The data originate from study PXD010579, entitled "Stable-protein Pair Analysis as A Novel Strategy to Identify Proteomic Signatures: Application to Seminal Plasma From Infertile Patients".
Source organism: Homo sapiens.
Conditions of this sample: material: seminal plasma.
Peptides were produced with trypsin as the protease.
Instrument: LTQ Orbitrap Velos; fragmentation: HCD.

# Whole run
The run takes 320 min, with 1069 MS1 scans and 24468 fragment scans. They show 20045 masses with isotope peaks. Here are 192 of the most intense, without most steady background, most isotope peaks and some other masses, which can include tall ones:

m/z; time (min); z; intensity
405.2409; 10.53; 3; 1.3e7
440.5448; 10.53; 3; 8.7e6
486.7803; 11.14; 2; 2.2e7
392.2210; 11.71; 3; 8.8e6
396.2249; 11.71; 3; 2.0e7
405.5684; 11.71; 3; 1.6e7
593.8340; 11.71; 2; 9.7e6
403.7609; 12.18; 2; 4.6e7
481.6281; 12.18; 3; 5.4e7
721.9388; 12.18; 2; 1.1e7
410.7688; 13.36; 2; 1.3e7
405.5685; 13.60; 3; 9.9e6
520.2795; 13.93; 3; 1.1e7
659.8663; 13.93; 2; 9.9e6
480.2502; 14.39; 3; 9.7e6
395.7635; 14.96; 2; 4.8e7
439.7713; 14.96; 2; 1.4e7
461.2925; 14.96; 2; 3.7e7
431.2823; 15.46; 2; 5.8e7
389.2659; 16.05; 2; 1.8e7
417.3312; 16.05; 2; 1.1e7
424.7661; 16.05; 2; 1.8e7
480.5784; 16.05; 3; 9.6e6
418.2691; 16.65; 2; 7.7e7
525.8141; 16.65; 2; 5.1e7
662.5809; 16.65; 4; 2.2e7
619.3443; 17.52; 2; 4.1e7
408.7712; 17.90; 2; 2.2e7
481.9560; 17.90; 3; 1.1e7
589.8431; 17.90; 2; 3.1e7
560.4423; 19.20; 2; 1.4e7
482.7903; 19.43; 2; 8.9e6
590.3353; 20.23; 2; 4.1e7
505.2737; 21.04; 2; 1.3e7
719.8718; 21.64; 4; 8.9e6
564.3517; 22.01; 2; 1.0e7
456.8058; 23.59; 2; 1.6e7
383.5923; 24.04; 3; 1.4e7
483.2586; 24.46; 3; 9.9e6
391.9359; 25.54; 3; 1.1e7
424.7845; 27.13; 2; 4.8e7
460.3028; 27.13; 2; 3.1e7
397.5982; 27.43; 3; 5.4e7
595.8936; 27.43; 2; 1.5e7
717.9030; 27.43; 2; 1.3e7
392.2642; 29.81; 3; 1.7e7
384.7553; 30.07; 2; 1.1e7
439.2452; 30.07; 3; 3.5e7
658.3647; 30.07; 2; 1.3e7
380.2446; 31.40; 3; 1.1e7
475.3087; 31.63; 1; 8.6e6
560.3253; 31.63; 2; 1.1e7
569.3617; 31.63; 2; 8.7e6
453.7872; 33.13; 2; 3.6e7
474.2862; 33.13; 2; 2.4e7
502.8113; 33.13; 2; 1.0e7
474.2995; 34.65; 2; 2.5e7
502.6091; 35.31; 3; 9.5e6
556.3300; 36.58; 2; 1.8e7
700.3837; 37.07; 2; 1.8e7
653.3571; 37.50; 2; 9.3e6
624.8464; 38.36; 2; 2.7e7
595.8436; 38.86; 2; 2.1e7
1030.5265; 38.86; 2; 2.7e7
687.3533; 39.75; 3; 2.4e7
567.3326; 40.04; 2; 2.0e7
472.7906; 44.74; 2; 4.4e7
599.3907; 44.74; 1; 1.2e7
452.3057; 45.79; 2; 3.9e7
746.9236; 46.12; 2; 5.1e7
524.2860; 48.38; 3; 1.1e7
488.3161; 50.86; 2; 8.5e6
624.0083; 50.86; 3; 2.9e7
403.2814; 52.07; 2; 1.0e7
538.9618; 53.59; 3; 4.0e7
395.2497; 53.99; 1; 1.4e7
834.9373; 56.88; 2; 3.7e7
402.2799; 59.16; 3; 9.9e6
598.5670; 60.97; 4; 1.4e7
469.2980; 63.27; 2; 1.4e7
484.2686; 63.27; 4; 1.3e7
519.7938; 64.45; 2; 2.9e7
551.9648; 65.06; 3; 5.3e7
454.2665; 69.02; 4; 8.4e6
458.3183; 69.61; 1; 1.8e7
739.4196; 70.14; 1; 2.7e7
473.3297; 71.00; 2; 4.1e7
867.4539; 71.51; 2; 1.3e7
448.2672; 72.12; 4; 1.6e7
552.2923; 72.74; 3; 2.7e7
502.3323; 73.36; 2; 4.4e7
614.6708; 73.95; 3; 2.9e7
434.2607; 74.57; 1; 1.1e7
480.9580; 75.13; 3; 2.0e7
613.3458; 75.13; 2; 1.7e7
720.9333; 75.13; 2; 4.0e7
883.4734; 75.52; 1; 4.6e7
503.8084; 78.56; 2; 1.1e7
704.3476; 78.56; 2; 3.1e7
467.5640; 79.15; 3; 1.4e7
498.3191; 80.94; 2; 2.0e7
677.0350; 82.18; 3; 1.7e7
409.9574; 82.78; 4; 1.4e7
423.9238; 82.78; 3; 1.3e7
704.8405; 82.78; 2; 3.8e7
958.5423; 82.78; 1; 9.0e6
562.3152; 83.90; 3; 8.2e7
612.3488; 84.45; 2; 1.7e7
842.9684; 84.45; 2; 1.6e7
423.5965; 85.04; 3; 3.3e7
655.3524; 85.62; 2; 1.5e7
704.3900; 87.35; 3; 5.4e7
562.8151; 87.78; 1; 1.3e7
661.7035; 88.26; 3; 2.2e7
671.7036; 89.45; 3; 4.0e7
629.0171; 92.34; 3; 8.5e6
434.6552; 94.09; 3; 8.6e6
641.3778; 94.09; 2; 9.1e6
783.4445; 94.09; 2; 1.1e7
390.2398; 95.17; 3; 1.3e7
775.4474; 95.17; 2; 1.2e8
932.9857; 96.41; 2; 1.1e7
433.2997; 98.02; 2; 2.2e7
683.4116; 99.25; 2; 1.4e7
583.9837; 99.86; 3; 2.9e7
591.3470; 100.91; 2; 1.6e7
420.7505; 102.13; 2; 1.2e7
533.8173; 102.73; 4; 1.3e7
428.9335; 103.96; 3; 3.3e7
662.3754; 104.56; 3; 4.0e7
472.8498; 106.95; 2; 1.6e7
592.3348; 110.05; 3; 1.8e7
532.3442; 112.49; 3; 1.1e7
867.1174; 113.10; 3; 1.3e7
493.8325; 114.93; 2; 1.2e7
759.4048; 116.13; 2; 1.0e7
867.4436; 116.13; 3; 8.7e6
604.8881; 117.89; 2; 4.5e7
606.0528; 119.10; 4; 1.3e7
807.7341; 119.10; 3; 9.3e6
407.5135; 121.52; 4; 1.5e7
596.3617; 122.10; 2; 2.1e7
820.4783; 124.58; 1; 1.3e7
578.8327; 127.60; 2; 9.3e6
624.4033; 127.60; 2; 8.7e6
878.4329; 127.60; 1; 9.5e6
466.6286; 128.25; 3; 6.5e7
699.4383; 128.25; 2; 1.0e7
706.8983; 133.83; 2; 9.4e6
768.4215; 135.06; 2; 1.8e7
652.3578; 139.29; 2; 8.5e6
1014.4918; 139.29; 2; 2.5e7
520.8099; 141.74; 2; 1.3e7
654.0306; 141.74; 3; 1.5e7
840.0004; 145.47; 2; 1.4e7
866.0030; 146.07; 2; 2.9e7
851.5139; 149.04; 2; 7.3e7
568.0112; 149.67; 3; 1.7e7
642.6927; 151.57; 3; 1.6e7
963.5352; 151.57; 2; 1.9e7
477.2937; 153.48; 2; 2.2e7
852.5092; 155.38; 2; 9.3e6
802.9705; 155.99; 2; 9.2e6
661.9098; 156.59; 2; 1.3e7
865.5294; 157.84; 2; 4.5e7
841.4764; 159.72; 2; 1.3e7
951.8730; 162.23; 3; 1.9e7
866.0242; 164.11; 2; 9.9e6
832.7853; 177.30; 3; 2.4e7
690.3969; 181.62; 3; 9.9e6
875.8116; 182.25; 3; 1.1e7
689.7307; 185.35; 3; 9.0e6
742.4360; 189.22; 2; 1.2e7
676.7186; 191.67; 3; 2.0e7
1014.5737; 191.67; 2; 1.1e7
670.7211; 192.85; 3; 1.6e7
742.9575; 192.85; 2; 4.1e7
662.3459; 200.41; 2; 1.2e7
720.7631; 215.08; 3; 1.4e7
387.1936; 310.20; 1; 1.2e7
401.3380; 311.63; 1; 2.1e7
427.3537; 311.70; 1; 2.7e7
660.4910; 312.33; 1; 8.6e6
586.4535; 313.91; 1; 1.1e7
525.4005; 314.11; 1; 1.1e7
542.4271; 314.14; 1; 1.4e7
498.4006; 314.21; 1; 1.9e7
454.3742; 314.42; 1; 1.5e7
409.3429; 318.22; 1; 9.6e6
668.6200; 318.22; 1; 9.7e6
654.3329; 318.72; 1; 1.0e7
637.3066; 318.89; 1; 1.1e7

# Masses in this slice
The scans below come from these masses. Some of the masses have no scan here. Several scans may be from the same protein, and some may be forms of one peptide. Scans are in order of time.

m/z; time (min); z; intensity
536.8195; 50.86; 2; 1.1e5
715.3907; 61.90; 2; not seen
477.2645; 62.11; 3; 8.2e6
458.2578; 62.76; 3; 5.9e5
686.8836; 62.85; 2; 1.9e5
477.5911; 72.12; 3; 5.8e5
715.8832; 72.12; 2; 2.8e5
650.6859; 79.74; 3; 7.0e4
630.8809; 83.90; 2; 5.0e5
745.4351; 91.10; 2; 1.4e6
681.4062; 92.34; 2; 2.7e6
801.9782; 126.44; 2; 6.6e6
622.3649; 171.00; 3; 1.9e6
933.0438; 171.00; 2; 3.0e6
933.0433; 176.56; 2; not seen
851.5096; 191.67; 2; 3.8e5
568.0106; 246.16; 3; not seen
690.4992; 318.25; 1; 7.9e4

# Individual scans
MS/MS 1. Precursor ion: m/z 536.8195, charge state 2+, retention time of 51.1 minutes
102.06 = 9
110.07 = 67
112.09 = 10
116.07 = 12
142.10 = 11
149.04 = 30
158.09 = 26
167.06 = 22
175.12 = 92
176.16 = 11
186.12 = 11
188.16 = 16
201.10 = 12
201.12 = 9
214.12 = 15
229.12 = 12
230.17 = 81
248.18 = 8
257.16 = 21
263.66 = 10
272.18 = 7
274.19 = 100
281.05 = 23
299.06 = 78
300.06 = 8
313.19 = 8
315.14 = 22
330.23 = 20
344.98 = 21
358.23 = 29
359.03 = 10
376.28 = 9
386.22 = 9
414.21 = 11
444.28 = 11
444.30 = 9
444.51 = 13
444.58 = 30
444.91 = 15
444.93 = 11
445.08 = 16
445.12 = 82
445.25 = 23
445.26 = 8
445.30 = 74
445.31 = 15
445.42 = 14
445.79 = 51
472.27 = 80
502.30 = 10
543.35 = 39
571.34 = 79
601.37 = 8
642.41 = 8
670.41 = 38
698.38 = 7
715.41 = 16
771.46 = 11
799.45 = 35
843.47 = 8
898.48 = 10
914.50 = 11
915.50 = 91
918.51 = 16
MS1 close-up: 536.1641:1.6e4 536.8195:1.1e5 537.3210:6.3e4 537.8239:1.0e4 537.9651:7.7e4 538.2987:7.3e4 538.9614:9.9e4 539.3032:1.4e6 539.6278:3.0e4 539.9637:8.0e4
Peak labels:
175.12	y1 +R
274.19	y2 +V
502.30	y4 +VE
601.37	y5 +V
715.41	y6 +N
358.23	b1 +[TMT6plex]-Q
472.27	b2 +N
571.34	b3 +V
670.41	b4 +V
799.45	b5 +E
158.09	y1-NH3
257.16	y2-NH3
698.38	y6-NH3
330.23	a1
444.28	a2
543.35	a3
642.41	a4
771.46	a5
313.19	int. NVV
102.06	imm. E
112.09	imm. R-NH3
230.17	whole tag
Interpretation: [TMT6plex]-QNVVEVR
Reliability: high
Close rivals: nothing close
Protein: Semenogelin-1 (SEMG1, P04279)

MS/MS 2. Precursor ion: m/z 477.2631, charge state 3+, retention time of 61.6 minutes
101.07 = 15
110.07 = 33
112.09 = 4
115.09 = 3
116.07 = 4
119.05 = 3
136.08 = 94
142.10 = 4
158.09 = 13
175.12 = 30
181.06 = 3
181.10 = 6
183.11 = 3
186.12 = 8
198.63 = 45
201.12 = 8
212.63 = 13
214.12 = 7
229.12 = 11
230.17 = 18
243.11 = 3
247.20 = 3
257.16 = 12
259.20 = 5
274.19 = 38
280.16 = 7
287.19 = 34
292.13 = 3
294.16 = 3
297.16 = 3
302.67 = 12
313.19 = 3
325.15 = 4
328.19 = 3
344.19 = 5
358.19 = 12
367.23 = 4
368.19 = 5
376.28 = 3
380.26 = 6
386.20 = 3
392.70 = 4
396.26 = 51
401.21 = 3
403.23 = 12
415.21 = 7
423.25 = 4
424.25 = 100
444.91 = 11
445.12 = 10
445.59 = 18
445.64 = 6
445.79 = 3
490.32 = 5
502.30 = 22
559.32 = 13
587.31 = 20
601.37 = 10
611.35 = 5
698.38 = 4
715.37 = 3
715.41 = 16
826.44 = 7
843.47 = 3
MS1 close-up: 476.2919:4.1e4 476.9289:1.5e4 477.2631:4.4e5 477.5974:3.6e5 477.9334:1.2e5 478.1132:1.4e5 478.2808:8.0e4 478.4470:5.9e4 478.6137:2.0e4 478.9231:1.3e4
Against scan 1, this peptide measures about 357.14 Da heavier. The peaks in common include that scan's y1, y2, y4, y5 and y6. Shifted by that mass: that scan's b1 to 715.37 (b4 here).
Peak labels:
175.12	y1 +R
274.19	y2 +V
403.23	y3 +E
502.30	y4 +V
601.37	y5 +V
715.41	y6 +N
843.47	y7 +Q
287.19	b1 +[TMT6plex]-G
424.25	b2 +H
212.63	b2++
587.31	b3 +Y
294.16	b3++
715.37	b4 +Q
358.19	b4++
415.21	b5++ +N
158.09	y1-NH3
257.16	y2-NH3
386.20	y3-NH3
698.38	y6-NH3
826.44	y7-NH3
259.20	a1
396.26	a2
559.32	a3
186.12	int. NV-CO
201.12	int. VE-CO
214.12	int. NV
229.12	int. VE
243.11	int. QN
292.13	int. YQ
313.19	int. NVV
328.19	int. VVE
101.07	imm. Q
110.07	imm. H
112.09	imm. R-NH3
136.08	imm. Y
230.17	whole tag
Interpretation: [TMT6plex]-GHYQNVVEVR
Reliability: high
Close rivals: nothing close
Protein: Semenogelin-1 (SEMG1, P04279)

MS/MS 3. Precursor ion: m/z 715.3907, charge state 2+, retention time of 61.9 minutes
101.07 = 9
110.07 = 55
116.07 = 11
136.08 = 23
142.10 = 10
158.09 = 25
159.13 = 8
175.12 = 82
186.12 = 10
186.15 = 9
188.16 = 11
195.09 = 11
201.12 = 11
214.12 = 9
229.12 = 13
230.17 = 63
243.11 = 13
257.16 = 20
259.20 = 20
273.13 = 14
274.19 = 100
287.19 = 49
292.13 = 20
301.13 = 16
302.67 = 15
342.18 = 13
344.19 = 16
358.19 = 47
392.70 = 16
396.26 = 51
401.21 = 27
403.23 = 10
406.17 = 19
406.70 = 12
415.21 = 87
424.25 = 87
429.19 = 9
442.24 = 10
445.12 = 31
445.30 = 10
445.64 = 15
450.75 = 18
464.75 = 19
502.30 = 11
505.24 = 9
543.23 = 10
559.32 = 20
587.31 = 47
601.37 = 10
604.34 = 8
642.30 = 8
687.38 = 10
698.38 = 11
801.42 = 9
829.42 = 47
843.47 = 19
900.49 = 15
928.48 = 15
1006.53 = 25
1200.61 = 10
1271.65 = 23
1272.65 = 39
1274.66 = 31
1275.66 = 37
Same neutral mass as scan 2, in a different charge state and at about the same time. The peaks in common include scan 2's b3, b5++, y1, y2, y3, y4, y5 and y7.
Peak labels:
175.12	y1 +R
274.19	y2 +V
403.23	y3 +E
502.30	y4 +V
601.37	y5 +V
843.47	y7 +QN
1006.53	y8 +Y
287.19	b1 +[TMT6plex]-G
424.25	b2 +H
587.31	b3 +Y
829.42	b5 +QN
415.21	b5++
928.48	b6 +V
464.75	b6++
158.09	y1-NH3
257.16	y2-NH3
698.38	y6-NH3
406.70	b5-NH3++
259.20	a1
396.26	a2
559.32	a3
801.42	a5
900.49	a6
186.12	int. NV-CO
201.12	int. VE-CO
214.12	int. NV
229.12	int. VE
243.11	int. QN
273.13	int. HY-CO
292.13	int. YQ
301.13	int. HY
342.18	int. QNV
406.17	int. YQN
429.19	int. HYQ
505.24	int. YQNV
543.23	int. HYQN
101.07	imm. Q
110.07	imm. H
136.08	imm. Y
230.17	whole tag
Interpretation: [TMT6plex]-GHYQNVVEVR
Reliability: high
Close rivals: nothing close
Protein: Semenogelin-1 (SEMG1, P04279)

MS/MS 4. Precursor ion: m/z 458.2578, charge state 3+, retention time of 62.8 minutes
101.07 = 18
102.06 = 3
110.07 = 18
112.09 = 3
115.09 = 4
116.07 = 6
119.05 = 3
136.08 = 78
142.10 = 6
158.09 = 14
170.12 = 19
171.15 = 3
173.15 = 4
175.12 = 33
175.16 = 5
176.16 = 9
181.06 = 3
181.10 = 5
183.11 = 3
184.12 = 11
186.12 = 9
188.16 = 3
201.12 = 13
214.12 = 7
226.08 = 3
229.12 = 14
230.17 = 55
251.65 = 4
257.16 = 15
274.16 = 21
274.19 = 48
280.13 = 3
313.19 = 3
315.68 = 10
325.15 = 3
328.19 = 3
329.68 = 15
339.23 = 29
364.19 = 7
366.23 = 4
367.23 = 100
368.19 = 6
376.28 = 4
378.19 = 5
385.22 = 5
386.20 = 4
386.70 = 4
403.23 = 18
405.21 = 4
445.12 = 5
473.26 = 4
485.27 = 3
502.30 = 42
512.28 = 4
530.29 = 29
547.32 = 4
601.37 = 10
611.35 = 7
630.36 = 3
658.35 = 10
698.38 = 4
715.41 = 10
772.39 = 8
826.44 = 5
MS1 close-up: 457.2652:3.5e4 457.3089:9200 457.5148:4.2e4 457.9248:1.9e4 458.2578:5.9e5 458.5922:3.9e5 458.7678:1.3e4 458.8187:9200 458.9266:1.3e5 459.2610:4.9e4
Against scan 3, this peptide measures about 57.02 Da lighter. Recurring here: that scan's y1, y2, y3, y4 and y5. Moved by the same mass, divided by the ion's charge: scan 3's b2 to 367.23 (b1 here), b3 to 530.29 (b2 here), b5 to 772.39 (b4 here), b5++ to 386.70 (b4++ here).
Peak labels:
175.12	y1 +R
274.19	y2 +V
403.23	y3 +E
502.30	y4 +V
251.65	y4++
601.37	y5 +V
715.41	y6 +N
367.23	b1 +[TMT6plex]-H
184.12	b1++
530.29	b2 +Y
658.35	b3 +Q
329.68	b3++
772.39	b4 +N
386.70	b4++
158.09	y1-NH3
257.16	y2-NH3
385.22	y3-H2O
386.20	y3-NH3
485.27	y4-NH3
698.38	y6-NH3
826.44	y7-NH3
512.28	b2-H2O
378.19	b4-NH3++
339.23	a1
630.36	a3
186.12	int. NV-CO
201.12	int. VE-CO
214.12	int. NV
229.12	int. VE
313.19	int. NVV
328.19	int. VVE
101.07	imm. Q
102.06	imm. E
110.07	imm. H
112.09	imm. R-NH3
136.08	imm. Y
230.17	whole tag
Interpretation: [TMT6plex]-HYQNVVEVR
Reliability: high
Close rivals: nothing close
Protein: Semenogelin-1 (SEMG1, P04279)

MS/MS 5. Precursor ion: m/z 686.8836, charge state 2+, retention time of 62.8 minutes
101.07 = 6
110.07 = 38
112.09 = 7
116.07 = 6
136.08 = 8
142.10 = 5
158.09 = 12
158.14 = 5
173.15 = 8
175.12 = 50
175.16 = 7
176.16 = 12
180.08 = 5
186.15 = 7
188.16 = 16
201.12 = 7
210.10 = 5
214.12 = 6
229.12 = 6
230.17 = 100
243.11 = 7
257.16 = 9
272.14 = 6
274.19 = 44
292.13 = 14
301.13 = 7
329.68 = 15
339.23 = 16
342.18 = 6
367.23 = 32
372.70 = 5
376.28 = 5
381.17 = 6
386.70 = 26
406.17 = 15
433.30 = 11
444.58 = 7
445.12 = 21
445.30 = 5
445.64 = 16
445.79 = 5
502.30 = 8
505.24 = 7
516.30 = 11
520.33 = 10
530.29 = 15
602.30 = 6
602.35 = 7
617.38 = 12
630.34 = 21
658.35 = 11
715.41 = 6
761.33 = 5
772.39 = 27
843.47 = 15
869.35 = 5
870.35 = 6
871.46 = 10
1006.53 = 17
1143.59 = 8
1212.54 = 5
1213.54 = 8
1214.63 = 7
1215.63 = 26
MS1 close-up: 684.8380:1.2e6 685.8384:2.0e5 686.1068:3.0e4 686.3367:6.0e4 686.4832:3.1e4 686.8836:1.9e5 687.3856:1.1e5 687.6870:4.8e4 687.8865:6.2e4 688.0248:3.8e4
The same neutral mass as scan 4, at another charge and at about the same time. The peaks in common include that scan's b2, b3, b4, b4++, y1, y2, y4 and y6.
Peak labels:
175.12	y1 +R
274.19	y2 +V
502.30	y4 +VE
715.41	y6 +NV
843.47	y7 +Q
1006.53	y8 +Y
367.23	b1 +[TMT6plex]-H
530.29	b2 +Y
658.35	b3 +Q
772.39	b4 +N
386.70	b4++
871.46	b5 +V
158.09	y1-NH3
257.16	y2-NH3
339.23	a1
201.12	int. VE-CO
214.12	int. NV
229.12	int. VE
243.11	int. QN
292.13	int. YQ
342.18	int. QNV
406.17	int. YQN
505.24	int. YQNV
101.07	imm. Q
110.07	imm. H
112.09	imm. R-NH3
136.08	imm. Y
230.17	whole tag
Interpretation: [TMT6plex]-HYQNVVEVR
Reliability: high
Close rivals: nothing close
Protein: Semenogelin-1 (SEMG1, P04279)

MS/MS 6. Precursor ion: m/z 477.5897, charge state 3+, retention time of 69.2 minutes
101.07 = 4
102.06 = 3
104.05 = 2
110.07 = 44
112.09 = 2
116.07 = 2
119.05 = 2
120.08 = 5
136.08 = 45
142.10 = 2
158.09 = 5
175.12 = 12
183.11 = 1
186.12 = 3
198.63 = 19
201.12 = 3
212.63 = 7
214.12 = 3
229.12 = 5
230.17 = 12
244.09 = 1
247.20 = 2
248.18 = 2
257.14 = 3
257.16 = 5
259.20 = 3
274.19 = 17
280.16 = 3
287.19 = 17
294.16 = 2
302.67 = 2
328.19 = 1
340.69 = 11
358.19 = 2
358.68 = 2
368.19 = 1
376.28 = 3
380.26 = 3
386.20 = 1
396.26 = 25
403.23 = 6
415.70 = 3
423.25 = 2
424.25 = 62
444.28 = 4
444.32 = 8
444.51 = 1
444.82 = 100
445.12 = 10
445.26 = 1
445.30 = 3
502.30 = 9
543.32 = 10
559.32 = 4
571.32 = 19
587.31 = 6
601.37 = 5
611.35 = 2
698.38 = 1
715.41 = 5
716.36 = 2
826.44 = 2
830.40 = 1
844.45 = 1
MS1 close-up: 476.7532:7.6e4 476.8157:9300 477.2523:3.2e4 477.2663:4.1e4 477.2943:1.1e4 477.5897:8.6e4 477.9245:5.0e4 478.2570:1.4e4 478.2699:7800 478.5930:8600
Compared with scan 2, the neutral mass is about 0.98 Da heavier. The peaks in common include scan 2's b3, b3++, y1, y2, y3, y4, y5 and y6. Shifted by that mass, divided by the ion's charge: that scan's b4 to 716.36, b4++ to 358.68, b5++ to 415.70, y7 to 844.45.
Peak labels:
175.12	y1 +R
274.19	y2 +V
403.23	y3 +E
502.30	y4 +V
601.37	y5 +V
715.41	y6 +N
844.45	y7 +Q[Deamidated]
287.19	b1 +[TMT6plex]-G
424.25	b2 +H
212.63	b2++
587.31	b3 +Y
294.16	b3++
716.36	b4 +Q[Deamidated]
358.68	b4++
830.40	b5 +N
415.70	b5++
158.09	y1-NH3
257.16	y2-NH3
386.20	y3-NH3
698.38	y6-NH3
826.44	y7-H2O
259.20	a1
396.26	a2
559.32	a3
186.12	int. NV-CO
201.12	int. VE-CO
214.12	int. NV
229.12	int. VE
244.09	int. Q[Deamidated]N
328.19	int. VVE
102.06	imm. E
110.07	imm. H
112.09	imm. R-NH3
136.08	imm. Y
230.17	whole tag
Interpretation: [TMT6plex]-GHYQ[Deamidated]NVVEVR
Reliability: high
Close rivals: nothing close
Protein: Semenogelin-1 (SEMG1, P04279)

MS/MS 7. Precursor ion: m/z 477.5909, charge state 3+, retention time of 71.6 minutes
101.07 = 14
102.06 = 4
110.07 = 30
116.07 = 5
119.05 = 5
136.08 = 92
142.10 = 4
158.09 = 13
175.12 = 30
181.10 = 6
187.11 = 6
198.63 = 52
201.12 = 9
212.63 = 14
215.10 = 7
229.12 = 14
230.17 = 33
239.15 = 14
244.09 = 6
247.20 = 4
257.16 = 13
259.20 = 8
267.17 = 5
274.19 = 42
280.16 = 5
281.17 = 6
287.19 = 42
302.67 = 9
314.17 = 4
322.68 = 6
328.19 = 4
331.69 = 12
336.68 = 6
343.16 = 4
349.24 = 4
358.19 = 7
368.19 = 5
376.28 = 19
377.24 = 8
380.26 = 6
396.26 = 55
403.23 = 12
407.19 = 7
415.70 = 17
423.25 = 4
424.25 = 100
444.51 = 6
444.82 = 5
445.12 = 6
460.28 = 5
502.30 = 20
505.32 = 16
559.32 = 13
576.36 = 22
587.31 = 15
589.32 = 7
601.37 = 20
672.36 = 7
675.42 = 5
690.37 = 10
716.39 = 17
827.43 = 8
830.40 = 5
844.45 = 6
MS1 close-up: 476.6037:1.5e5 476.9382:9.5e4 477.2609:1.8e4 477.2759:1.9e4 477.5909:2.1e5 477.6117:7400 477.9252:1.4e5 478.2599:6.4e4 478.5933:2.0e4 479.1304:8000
The same precursor as scan 6, but 2 min later. A modification may sit on another residue here, which would move the fragments between the two sites. Recurring here: that scan's b5, b5++, y1, y2, y3, y4, y5 and y7.
Peak labels:
175.12	y1 +R
274.19	y2 +V
403.23	y3 +E
502.30	y4 +V
601.37	y5 +V
716.39	y6 +N[Deamidated]
844.45	y7 +Q
287.19	b1 +[TMT6plex]-G
424.25	b2 +H
212.63	b2++
587.31	b3 +Y
358.19	b4++ +Q
830.40	b5 +N[Deamidated]
415.70	b5++
158.09	y1-NH3
257.16	y2-NH3
827.43	y7-NH3
407.19	b5-NH3++
259.20	a1
396.26	a2
559.32	a3
187.11	int. N[Deamidated]V-CO
201.12	int. VE-CO
215.10	int. N[Deamidated]V
229.12	int. VE
244.09	int. QN[Deamidated]
314.17	int. N[Deamidated]VV
328.19	int. VVE
343.16	int. QN[Deamidated]V
101.07	imm. Q
102.06	imm. E
110.07	imm. H
136.08	imm. Y
230.17	whole tag
Interpretation: [TMT6plex]-GHYQN[Deamidated]VVEVR
Reliability: high
Close rivals: nothing close
Protein: Semenogelin-1 (SEMG1, P04279)

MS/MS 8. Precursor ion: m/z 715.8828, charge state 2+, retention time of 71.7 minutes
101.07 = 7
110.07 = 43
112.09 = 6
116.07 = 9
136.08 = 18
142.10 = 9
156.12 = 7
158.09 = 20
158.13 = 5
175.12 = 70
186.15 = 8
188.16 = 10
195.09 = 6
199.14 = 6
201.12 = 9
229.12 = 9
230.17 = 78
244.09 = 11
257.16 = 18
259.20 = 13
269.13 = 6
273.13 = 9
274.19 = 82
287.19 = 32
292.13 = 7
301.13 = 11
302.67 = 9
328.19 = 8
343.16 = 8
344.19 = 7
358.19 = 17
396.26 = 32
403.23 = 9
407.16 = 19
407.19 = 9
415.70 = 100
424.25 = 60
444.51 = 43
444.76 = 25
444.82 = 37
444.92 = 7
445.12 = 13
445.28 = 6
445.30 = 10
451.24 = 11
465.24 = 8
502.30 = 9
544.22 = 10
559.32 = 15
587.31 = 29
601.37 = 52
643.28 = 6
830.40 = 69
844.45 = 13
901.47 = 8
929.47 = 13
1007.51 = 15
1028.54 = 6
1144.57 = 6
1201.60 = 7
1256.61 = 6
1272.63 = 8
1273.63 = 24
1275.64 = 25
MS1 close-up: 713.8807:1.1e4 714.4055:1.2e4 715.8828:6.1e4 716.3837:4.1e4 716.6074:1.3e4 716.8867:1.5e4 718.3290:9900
The same neutral mass as scan 7, at another charge and at about the same time. Shared peaks include that scan's b5, b5++, y1, y2, y3, y4, y5 and y7.
Peak labels:
175.12	y1 +R
274.19	y2 +V
403.23	y3 +E
502.30	y4 +V
601.37	y5 +V
844.45	y7 +QN[Deamidated]
1007.51	y8 +Y
1144.57	y9 +H
287.19	b1 +[TMT6plex]-G
424.25	b2 +H
587.31	b3 +Y
830.40	b5 +QN[Deamidated]
415.70	b5++
929.47	b6 +V
465.24	b6++
1028.54	b7 +V
158.09	y1-NH3
257.16	y2-NH3
407.19	b5-NH3++
259.20	a1
396.26	a2
559.32	a3
901.47	a6
199.14	int. VV
201.12	int. VE-CO
229.12	int. VE
244.09	int. QN[Deamidated]
273.13	int. HY-CO
292.13	int. YQ
301.13	int. HY
328.19	int. VVE
343.16	int. QN[Deamidated]V
407.16	int. YQN[Deamidated]
544.22	int. HYQN[Deamidated]
101.07	imm. Q
110.07	imm. H
112.09	imm. R-NH3
136.08	imm. Y
230.17	whole tag
Interpretation: [TMT6plex]-GHYQN[Deamidated]VVEVR
Reliability: high
Close rivals: nothing close
Protein: Semenogelin-1 (SEMG1, P04279)

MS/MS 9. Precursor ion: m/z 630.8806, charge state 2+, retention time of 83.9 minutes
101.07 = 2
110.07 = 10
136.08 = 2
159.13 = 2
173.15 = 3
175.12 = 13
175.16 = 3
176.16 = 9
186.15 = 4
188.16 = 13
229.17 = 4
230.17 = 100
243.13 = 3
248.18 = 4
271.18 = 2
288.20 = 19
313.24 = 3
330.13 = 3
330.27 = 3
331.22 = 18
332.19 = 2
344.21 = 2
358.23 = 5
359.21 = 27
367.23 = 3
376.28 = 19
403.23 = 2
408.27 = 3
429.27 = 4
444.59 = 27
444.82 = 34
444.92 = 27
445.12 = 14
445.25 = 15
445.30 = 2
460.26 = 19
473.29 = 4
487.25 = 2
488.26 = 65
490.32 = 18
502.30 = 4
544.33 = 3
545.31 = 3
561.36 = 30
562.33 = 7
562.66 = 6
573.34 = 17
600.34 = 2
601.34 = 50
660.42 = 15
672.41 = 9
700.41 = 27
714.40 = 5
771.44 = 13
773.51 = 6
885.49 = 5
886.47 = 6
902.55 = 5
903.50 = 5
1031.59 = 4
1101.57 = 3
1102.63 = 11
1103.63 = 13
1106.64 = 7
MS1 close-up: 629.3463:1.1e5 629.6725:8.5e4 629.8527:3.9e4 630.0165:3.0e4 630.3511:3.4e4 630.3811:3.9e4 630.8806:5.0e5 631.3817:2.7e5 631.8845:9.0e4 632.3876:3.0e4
Peak labels:
376.28	y1 +K[TMT6plex]
490.32	y2 +N
561.36	y3 +A
660.42	y4 +V
773.51	y5 +L
902.55	y6 +E
359.21	b1 +[TMT6plex]-E
488.26	b2 +E
601.34	b3 +L
700.41	b4 +V
771.44	b5 +A
885.49	b6 +N
473.29	y2-NH3
544.33	y3-NH3
331.22	a1
460.26	a2
573.34	a3
672.41	a4
243.13	int. EL
230.17	whole tag
Interpretation: [TMT6plex]-EELVANK[TMT6plex]
Reliability: high
Close rivals: nothing close
Protein: Semenogelin-1 (SEMG1, P04279)

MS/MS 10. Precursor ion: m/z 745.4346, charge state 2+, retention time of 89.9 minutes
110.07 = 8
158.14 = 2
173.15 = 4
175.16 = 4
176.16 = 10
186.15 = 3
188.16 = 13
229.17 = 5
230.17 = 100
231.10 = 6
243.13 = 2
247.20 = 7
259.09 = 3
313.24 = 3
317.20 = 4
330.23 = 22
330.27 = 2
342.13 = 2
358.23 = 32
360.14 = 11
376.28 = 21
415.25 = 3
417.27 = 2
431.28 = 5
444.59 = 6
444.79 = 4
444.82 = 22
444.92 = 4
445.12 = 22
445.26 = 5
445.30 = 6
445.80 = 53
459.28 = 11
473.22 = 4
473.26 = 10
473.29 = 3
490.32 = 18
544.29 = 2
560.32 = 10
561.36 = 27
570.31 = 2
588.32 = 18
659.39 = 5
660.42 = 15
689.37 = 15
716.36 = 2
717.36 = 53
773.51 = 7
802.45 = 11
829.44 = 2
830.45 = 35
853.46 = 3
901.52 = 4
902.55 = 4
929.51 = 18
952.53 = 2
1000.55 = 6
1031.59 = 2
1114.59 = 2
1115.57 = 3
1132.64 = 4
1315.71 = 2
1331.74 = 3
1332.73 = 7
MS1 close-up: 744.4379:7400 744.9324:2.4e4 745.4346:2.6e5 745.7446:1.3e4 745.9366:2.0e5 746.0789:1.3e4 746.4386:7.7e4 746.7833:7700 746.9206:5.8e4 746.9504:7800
Compared with scan 9, the neutral mass is about 229.11 Da heavier. Shared peaks include that scan's y1, y2, y3, y4, y5 and y6. Moved by the same mass: scan 9's b1 to 588.32 (b3 here), b2 to 717.36 (b4 here), b3 to 830.45 (b5 here), b4 to 929.51 (b6 here), b5 to 1000.55 (b7 here).
Peak labels:
376.28	y1 +K[TMT6plex]
490.32	y2 +N
561.36	y3 +A
660.42	y4 +V
773.51	y5 +L
902.55	y6 +E
1031.59	y7 +E
1132.64	y8 +T
358.23	b1 +[TMT6plex]-Q
459.28	b2 +T
588.32	b3 +E
717.36	b4 +E
830.45	b5 +L
929.51	b6 +V
1000.55	b7 +A
1114.59	b8 +N
473.29	y2-NH3
570.31	b3-H2O
330.23	a1
431.28	a2
560.32	a3
689.37	a4
802.45	a5
901.52	a6
231.10	int. TE
243.13	int. EL
259.09	int. EE
342.13	int. TEE-H2O
360.14	int. TEE
473.22	int. TEEL
230.17	whole tag
Interpretation: [TMT6plex]-QTEELVANK[TMT6plex]
Reliability: high
Close rivals: nothing close
Protein: Semenogelin-1 (SEMG1, P04279)

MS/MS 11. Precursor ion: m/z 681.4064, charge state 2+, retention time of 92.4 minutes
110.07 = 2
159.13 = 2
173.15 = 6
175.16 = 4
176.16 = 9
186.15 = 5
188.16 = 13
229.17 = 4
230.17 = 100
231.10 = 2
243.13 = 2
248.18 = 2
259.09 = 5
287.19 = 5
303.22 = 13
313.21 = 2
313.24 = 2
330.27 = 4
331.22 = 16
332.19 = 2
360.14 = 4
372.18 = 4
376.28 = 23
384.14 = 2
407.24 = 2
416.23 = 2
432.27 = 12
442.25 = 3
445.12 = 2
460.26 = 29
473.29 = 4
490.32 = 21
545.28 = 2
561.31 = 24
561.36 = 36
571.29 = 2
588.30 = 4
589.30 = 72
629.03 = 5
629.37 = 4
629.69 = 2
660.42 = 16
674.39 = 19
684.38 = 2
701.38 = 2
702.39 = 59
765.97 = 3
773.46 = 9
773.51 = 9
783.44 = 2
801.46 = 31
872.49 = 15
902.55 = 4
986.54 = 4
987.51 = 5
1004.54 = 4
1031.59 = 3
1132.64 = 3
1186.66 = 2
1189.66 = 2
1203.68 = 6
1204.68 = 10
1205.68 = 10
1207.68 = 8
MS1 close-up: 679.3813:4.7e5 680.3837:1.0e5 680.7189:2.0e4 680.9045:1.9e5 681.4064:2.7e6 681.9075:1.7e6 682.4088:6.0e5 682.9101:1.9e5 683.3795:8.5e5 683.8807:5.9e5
Relative to scan 9, the neutral mass is about 101.05 Da heavier. Shared peaks include that scan's y1, y2, y3, y4, y5 and y6. Moved by the same mass: that scan's b1 to 460.26 (b2 here), b2 to 589.30 (b3 here), b3 to 702.39 (b4 here), b4 to 801.46 (b5 here), b5 to 872.49 (b6 here).
Peak labels:
376.28	y1 +K[TMT6plex]
490.32	y2 +N
561.36	y3 +A
660.42	y4 +V
773.51	y5 +L
902.55	y6 +E
1031.59	y7 +E
331.22	b1 +[TMT6plex]-T
460.26	b2 +E
589.30	b3 +E
702.39	b4 +L
801.46	b5 +V
872.49	b6 +A
986.54	b7 +N
473.29	y2-NH3
442.25	b2-H2O
571.29	b3-H2O
684.38	b4-H2O
783.44	b5-H2O
303.22	a1
432.27	a2
561.31	a3
674.39	a4
773.46	a5
231.10	int. EE-CO
243.13	int. EL
259.09	int. EE
372.18	int. EEL
230.17	whole tag
Interpretation: [TMT6plex]-TEELVANK[TMT6plex]
Reliability: high
Close rivals: nothing close
Protein: Semenogelin-1 (SEMG1, P04279)

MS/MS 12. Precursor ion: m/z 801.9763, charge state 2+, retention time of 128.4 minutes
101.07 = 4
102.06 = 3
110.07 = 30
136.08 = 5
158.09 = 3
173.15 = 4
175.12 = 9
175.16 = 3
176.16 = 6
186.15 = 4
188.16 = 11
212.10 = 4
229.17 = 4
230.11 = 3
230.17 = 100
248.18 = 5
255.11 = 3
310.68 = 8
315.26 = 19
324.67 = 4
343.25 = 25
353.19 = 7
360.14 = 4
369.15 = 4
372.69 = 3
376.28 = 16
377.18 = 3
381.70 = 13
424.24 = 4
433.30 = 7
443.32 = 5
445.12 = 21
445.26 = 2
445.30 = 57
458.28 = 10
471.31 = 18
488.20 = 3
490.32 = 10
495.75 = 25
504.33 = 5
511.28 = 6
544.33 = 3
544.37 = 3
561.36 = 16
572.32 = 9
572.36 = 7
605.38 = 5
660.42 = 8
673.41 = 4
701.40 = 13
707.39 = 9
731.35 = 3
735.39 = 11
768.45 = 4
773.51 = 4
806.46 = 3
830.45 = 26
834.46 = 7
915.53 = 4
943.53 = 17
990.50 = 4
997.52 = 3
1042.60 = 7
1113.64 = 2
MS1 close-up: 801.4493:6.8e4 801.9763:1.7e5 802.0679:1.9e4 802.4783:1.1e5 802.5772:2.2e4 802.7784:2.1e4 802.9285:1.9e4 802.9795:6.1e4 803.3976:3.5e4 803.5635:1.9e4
Against scan 10, the neutral mass is about 113.08 Da heavier. Recurring here: that scan's y1, y2, y3, y4 and y5. Shifted by that mass: that scan's b1 to 471.31 (b2 here), b2 to 572.36 (b3 here), b3 to 701.40 (b4 here), b4 to 830.45 (b5 here), b5 to 943.53 (b6 here).
Peak labels:
376.28	y1 +K[TMT6plex]
490.32	y2 +N
561.36	y3 +A
660.42	y4 +V
773.51	y5 +L
343.25	b1 +[TMT6plex]-L
471.31	b2 +Q
572.36	b3 +T
701.40	b4 +E
830.45	b5 +E
943.53	b6 +L
1042.60	b7 +V
1113.64	b8 +A
544.33	y3-NH3
315.26	a1
443.32	a2
544.37	a3
673.41	a4
915.53	a6
360.14	int. TEE
488.20	int. QTEE
101.07	imm. Q
102.06	imm. E
230.17	whole tag
Interpretation: [TMT6plex]-LQTEELVANK[TMT6plex]
Reliability: high
Close rivals: nothing close
Protein: Semenogelin-1 (SEMG1, P04279)

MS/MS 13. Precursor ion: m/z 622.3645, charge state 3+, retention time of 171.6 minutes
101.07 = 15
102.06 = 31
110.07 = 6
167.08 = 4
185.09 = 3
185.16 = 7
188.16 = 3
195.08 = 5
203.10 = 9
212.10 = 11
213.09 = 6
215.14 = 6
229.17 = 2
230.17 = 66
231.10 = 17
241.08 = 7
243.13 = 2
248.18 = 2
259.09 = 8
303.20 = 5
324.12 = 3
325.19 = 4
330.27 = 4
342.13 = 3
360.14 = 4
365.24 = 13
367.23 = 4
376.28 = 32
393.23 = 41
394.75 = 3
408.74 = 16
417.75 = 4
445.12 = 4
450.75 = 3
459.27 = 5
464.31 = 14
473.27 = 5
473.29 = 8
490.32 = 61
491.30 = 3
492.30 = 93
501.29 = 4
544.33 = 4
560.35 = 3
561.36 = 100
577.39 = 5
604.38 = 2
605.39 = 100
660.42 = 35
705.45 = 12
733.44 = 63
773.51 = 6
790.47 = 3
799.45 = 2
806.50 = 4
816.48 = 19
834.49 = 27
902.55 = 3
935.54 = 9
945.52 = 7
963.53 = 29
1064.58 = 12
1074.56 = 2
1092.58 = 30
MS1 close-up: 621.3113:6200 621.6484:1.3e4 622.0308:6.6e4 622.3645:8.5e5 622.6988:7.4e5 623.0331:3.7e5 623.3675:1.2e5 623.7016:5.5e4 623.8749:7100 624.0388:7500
Compared with scan 12, this peptide measures about 262.13 Da heavier. Recurring here: that scan's y1, y2, y3, y4 and y5. Shifted by that mass: scan 12's b1 to 605.39 (b3 here), b2 to 733.44 (b4 here), b3 to 834.49 (b5 here), b4 to 963.53 (b6 here), b5 to 1092.58 (b7 here).
Peak labels:
376.28	y1 +K[TMT6plex]
490.32	y2 +N
561.36	y3 +A
660.42	y4 +V
773.51	y5 +L
902.55	y6 +E
393.23	b1 +[TMT6plex]-Y
492.30	b2 +V
605.39	b3 +L
733.44	b4 +Q
834.49	b5 +T
963.53	b6 +E
1092.58	b7 +E
473.29	y2-NH3
544.33	y3-NH3
816.48	b5-H2O
945.52	b6-H2O
1074.56	b7-H2O
365.24	a1
464.31	a2
577.39	a3
705.45	a4
806.50	a5
935.54	a6
1064.58	a7
203.10	int. TE-CO
213.09	int. TE-H2O
215.14	int. EL-CO
231.10	int. TE
241.08	int. EE-H2O
243.13	int. EL
259.09	int. EE
342.13	int. TEE-H2O
360.14	int. TEE
101.07	imm. Q
102.06	imm. E
230.17	whole tag
Interpretation: [TMT6plex]-YVLQTEELVANK[TMT6plex]
Reliability: high
Close rivals: nothing close
Protein: Semenogelin-1 (SEMG1, P04279)

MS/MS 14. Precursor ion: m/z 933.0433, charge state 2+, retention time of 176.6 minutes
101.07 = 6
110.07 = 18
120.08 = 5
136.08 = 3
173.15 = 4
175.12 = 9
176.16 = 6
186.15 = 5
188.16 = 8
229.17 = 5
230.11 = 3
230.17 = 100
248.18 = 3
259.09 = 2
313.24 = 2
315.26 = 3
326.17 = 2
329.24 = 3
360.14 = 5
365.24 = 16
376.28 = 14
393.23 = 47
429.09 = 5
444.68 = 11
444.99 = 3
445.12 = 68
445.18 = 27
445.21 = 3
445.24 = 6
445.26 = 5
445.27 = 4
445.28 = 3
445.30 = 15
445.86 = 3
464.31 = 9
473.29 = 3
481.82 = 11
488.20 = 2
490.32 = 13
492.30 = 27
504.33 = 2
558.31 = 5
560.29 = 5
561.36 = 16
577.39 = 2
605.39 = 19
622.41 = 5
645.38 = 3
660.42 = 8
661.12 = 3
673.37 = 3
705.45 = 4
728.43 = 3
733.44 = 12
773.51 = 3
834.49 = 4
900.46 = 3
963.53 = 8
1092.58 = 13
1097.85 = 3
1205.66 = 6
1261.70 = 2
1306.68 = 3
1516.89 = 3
Same neutral mass as scan 13, at another charge, but 5 min later. The peaks in common include scan 13's b5, b6, b7, y1, y2, y3, y4 and y5.
Peak labels:
376.28	y1 +K[TMT6plex]
490.32	y2 +N
561.36	y3 +A
660.42	y4 +V
773.51	y5 +L
393.23	b1 +[TMT6plex]-Y
492.30	b2 +V
605.39	b3 +L
733.44	b4 +Q
834.49	b5 +T
963.53	b6 +E
1092.58	b7 +E
1205.66	b8 +L
473.29	y2-NH3
558.31	y8-NH3++
365.24	a1
464.31	a2
577.39	a3
705.45	a4
360.14	int. TEE
488.20	int. QTEE
101.07	imm. Q
136.08	imm. Y
230.17	whole tag
Interpretation: [TMT6plex]-YVLQTEELVANK[TMT6plex]
Reliability: high
Close rivals: nothing close
Protein: Semenogelin-1 (SEMG1, P04279)

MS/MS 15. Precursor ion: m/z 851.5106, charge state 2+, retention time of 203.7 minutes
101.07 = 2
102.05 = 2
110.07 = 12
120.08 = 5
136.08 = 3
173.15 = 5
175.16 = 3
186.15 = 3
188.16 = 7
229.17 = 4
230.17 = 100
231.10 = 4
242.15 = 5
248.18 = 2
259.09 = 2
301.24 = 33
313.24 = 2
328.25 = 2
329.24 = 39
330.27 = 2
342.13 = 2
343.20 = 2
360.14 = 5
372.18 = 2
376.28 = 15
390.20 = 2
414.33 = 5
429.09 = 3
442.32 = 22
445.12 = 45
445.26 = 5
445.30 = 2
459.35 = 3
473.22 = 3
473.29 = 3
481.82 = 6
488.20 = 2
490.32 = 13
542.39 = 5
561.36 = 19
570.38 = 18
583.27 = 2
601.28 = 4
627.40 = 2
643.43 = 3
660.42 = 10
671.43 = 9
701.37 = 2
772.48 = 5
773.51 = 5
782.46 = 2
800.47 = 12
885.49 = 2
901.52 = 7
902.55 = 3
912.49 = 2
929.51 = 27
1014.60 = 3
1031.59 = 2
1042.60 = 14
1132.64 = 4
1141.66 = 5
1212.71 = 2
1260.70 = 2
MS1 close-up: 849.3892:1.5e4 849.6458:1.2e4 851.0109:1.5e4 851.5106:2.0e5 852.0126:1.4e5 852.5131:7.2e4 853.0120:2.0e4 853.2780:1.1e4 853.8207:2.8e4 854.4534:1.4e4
Compared with scan 12, the neutral mass is about 99.07 Da heavier. Recurring here: that scan's y1, y2, y3, y4 and y5. Moved by the same mass: scan 12's b1 to 442.32 (b2 here), b2 to 570.38 (b3 here), b3 to 671.43 (b4 here), b4 to 800.47 (b5 here), b5 to 929.51 (b6 here).
Peak labels:
376.28	y1 +K[TMT6plex]
490.32	y2 +N
561.36	y3 +A
660.42	y4 +V
773.51	y5 +L
902.55	y6 +E
1031.59	y7 +E
1132.64	y8 +T
1260.70	y9 +Q
329.24	b1 +[TMT6plex]-V
442.32	b2 +L
570.38	b3 +Q
671.43	b4 +T
800.47	b5 +E
929.51	b6 +E
1042.60	b7 +L
1141.66	b8 +V
1212.71	b9 +A
473.29	y2-NH3
782.46	b5-H2O
912.49	b6-NH3
301.24	a1
414.33	a2
542.39	a3
643.43	a4
772.48	a5
901.52	a6
1014.60	a7
231.10	int. TE
242.15	int. LQ
259.09	int. EE
342.13	int. TEE-H2O
343.20	int. LQT
360.14	int. TEE
372.18	int. EEL
473.22	int. TEEL
488.20	int. QTEE
101.07	imm. Q
102.05	imm. E
230.17	whole tag
Interpretation: [TMT6plex]-VLQTEELVANK[TMT6plex]
Reliability: high
Close rivals: nothing close
Protein: Semenogelin-1 (SEMG1, P04279)

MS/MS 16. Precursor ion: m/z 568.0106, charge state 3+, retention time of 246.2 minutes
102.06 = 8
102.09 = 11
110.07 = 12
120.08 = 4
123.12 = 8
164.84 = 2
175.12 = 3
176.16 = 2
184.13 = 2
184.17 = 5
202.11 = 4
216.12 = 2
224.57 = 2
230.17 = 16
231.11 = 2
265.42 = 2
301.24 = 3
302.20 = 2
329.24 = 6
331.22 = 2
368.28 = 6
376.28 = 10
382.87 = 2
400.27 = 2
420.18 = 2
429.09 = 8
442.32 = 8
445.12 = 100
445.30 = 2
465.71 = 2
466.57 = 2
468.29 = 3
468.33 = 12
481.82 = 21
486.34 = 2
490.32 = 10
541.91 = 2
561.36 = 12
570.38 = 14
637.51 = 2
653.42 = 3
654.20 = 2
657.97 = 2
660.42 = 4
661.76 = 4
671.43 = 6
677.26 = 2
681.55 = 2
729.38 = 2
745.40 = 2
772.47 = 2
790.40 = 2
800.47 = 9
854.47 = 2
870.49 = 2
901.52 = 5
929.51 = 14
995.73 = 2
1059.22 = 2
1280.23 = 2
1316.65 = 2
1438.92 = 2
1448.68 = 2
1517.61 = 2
Same neutral mass as scan 15, at another charge, but 43 min later. Recurring here: scan 15's b3, b4, b5, b6, y1, y2, y3 and y4.
Peak labels:
376.28	y1 +K[TMT6plex]
490.32	y2 +N
561.36	y3 +A
660.42	y4 +V
329.24	b1 +[TMT6plex]-V
442.32	b2 +L
570.38	b3 +Q
671.43	b4 +T
800.47	b5 +E
929.51	b6 +E
653.42	b4-H2O
301.24	a1
772.47	a5
901.52	a6
102.06	imm. E
230.17	whole tag
Interpretation: [TMT6plex]-VLQTEELVANK[TMT6plex]
Reliability: high
Close rivals: nothing close
Protein: Semenogelin-1 (SEMG1, P04279)

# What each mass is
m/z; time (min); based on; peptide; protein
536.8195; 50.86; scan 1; [TMT6plex]-QNVVEVR; SEMG1
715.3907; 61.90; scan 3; [TMT6plex]-GHYQNVVEVR; SEMG1
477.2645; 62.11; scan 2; [TMT6plex]-GHYQNVVEVR; SEMG1
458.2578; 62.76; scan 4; [TMT6plex]-HYQNVVEVR; SEMG1
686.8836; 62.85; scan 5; [TMT6plex]-HYQNVVEVR; SEMG1
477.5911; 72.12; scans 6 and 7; [TMT6plex]-GHYQN[Deamidated]VVEVR; SEMG1
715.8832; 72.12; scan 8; [TMT6plex]-GHYQN[Deamidated]VVEVR; SEMG1
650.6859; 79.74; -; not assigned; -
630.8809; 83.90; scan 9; [TMT6plex]-EELVANK[TMT6plex]; SEMG1
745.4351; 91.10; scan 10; [TMT6plex]-QTEELVANK[TMT6plex]; SEMG1
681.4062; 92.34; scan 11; [TMT6plex]-TEELVANK[TMT6plex]; SEMG1
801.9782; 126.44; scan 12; [TMT6plex]-LQTEELVANK[TMT6plex]; SEMG1
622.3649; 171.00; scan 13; [TMT6plex]-YVLQTEELVANK[TMT6plex]; SEMG1
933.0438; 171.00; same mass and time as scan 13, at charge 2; [TMT6plex]-YVLQTEELVANK[TMT6plex]; SEMG1
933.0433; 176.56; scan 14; [TMT6plex]-YVLQTEELVANK[TMT6plex]; SEMG1
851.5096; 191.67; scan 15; [TMT6plex]-VLQTEELVANK[TMT6plex]; SEMG1
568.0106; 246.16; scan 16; [TMT6plex]-VLQTEELVANK[TMT6plex]; SEMG1
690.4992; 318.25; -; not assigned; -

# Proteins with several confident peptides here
- Scans 1, 2, 3, 4, 5, 6, 7, 8, 9, 10, 11, 12, 13, 14, 15 and 16: 9 peptides of Semenogelin-1 (SEMG1, P04279). These scans cover residues 194-205 and 218-227 of its 462 residues.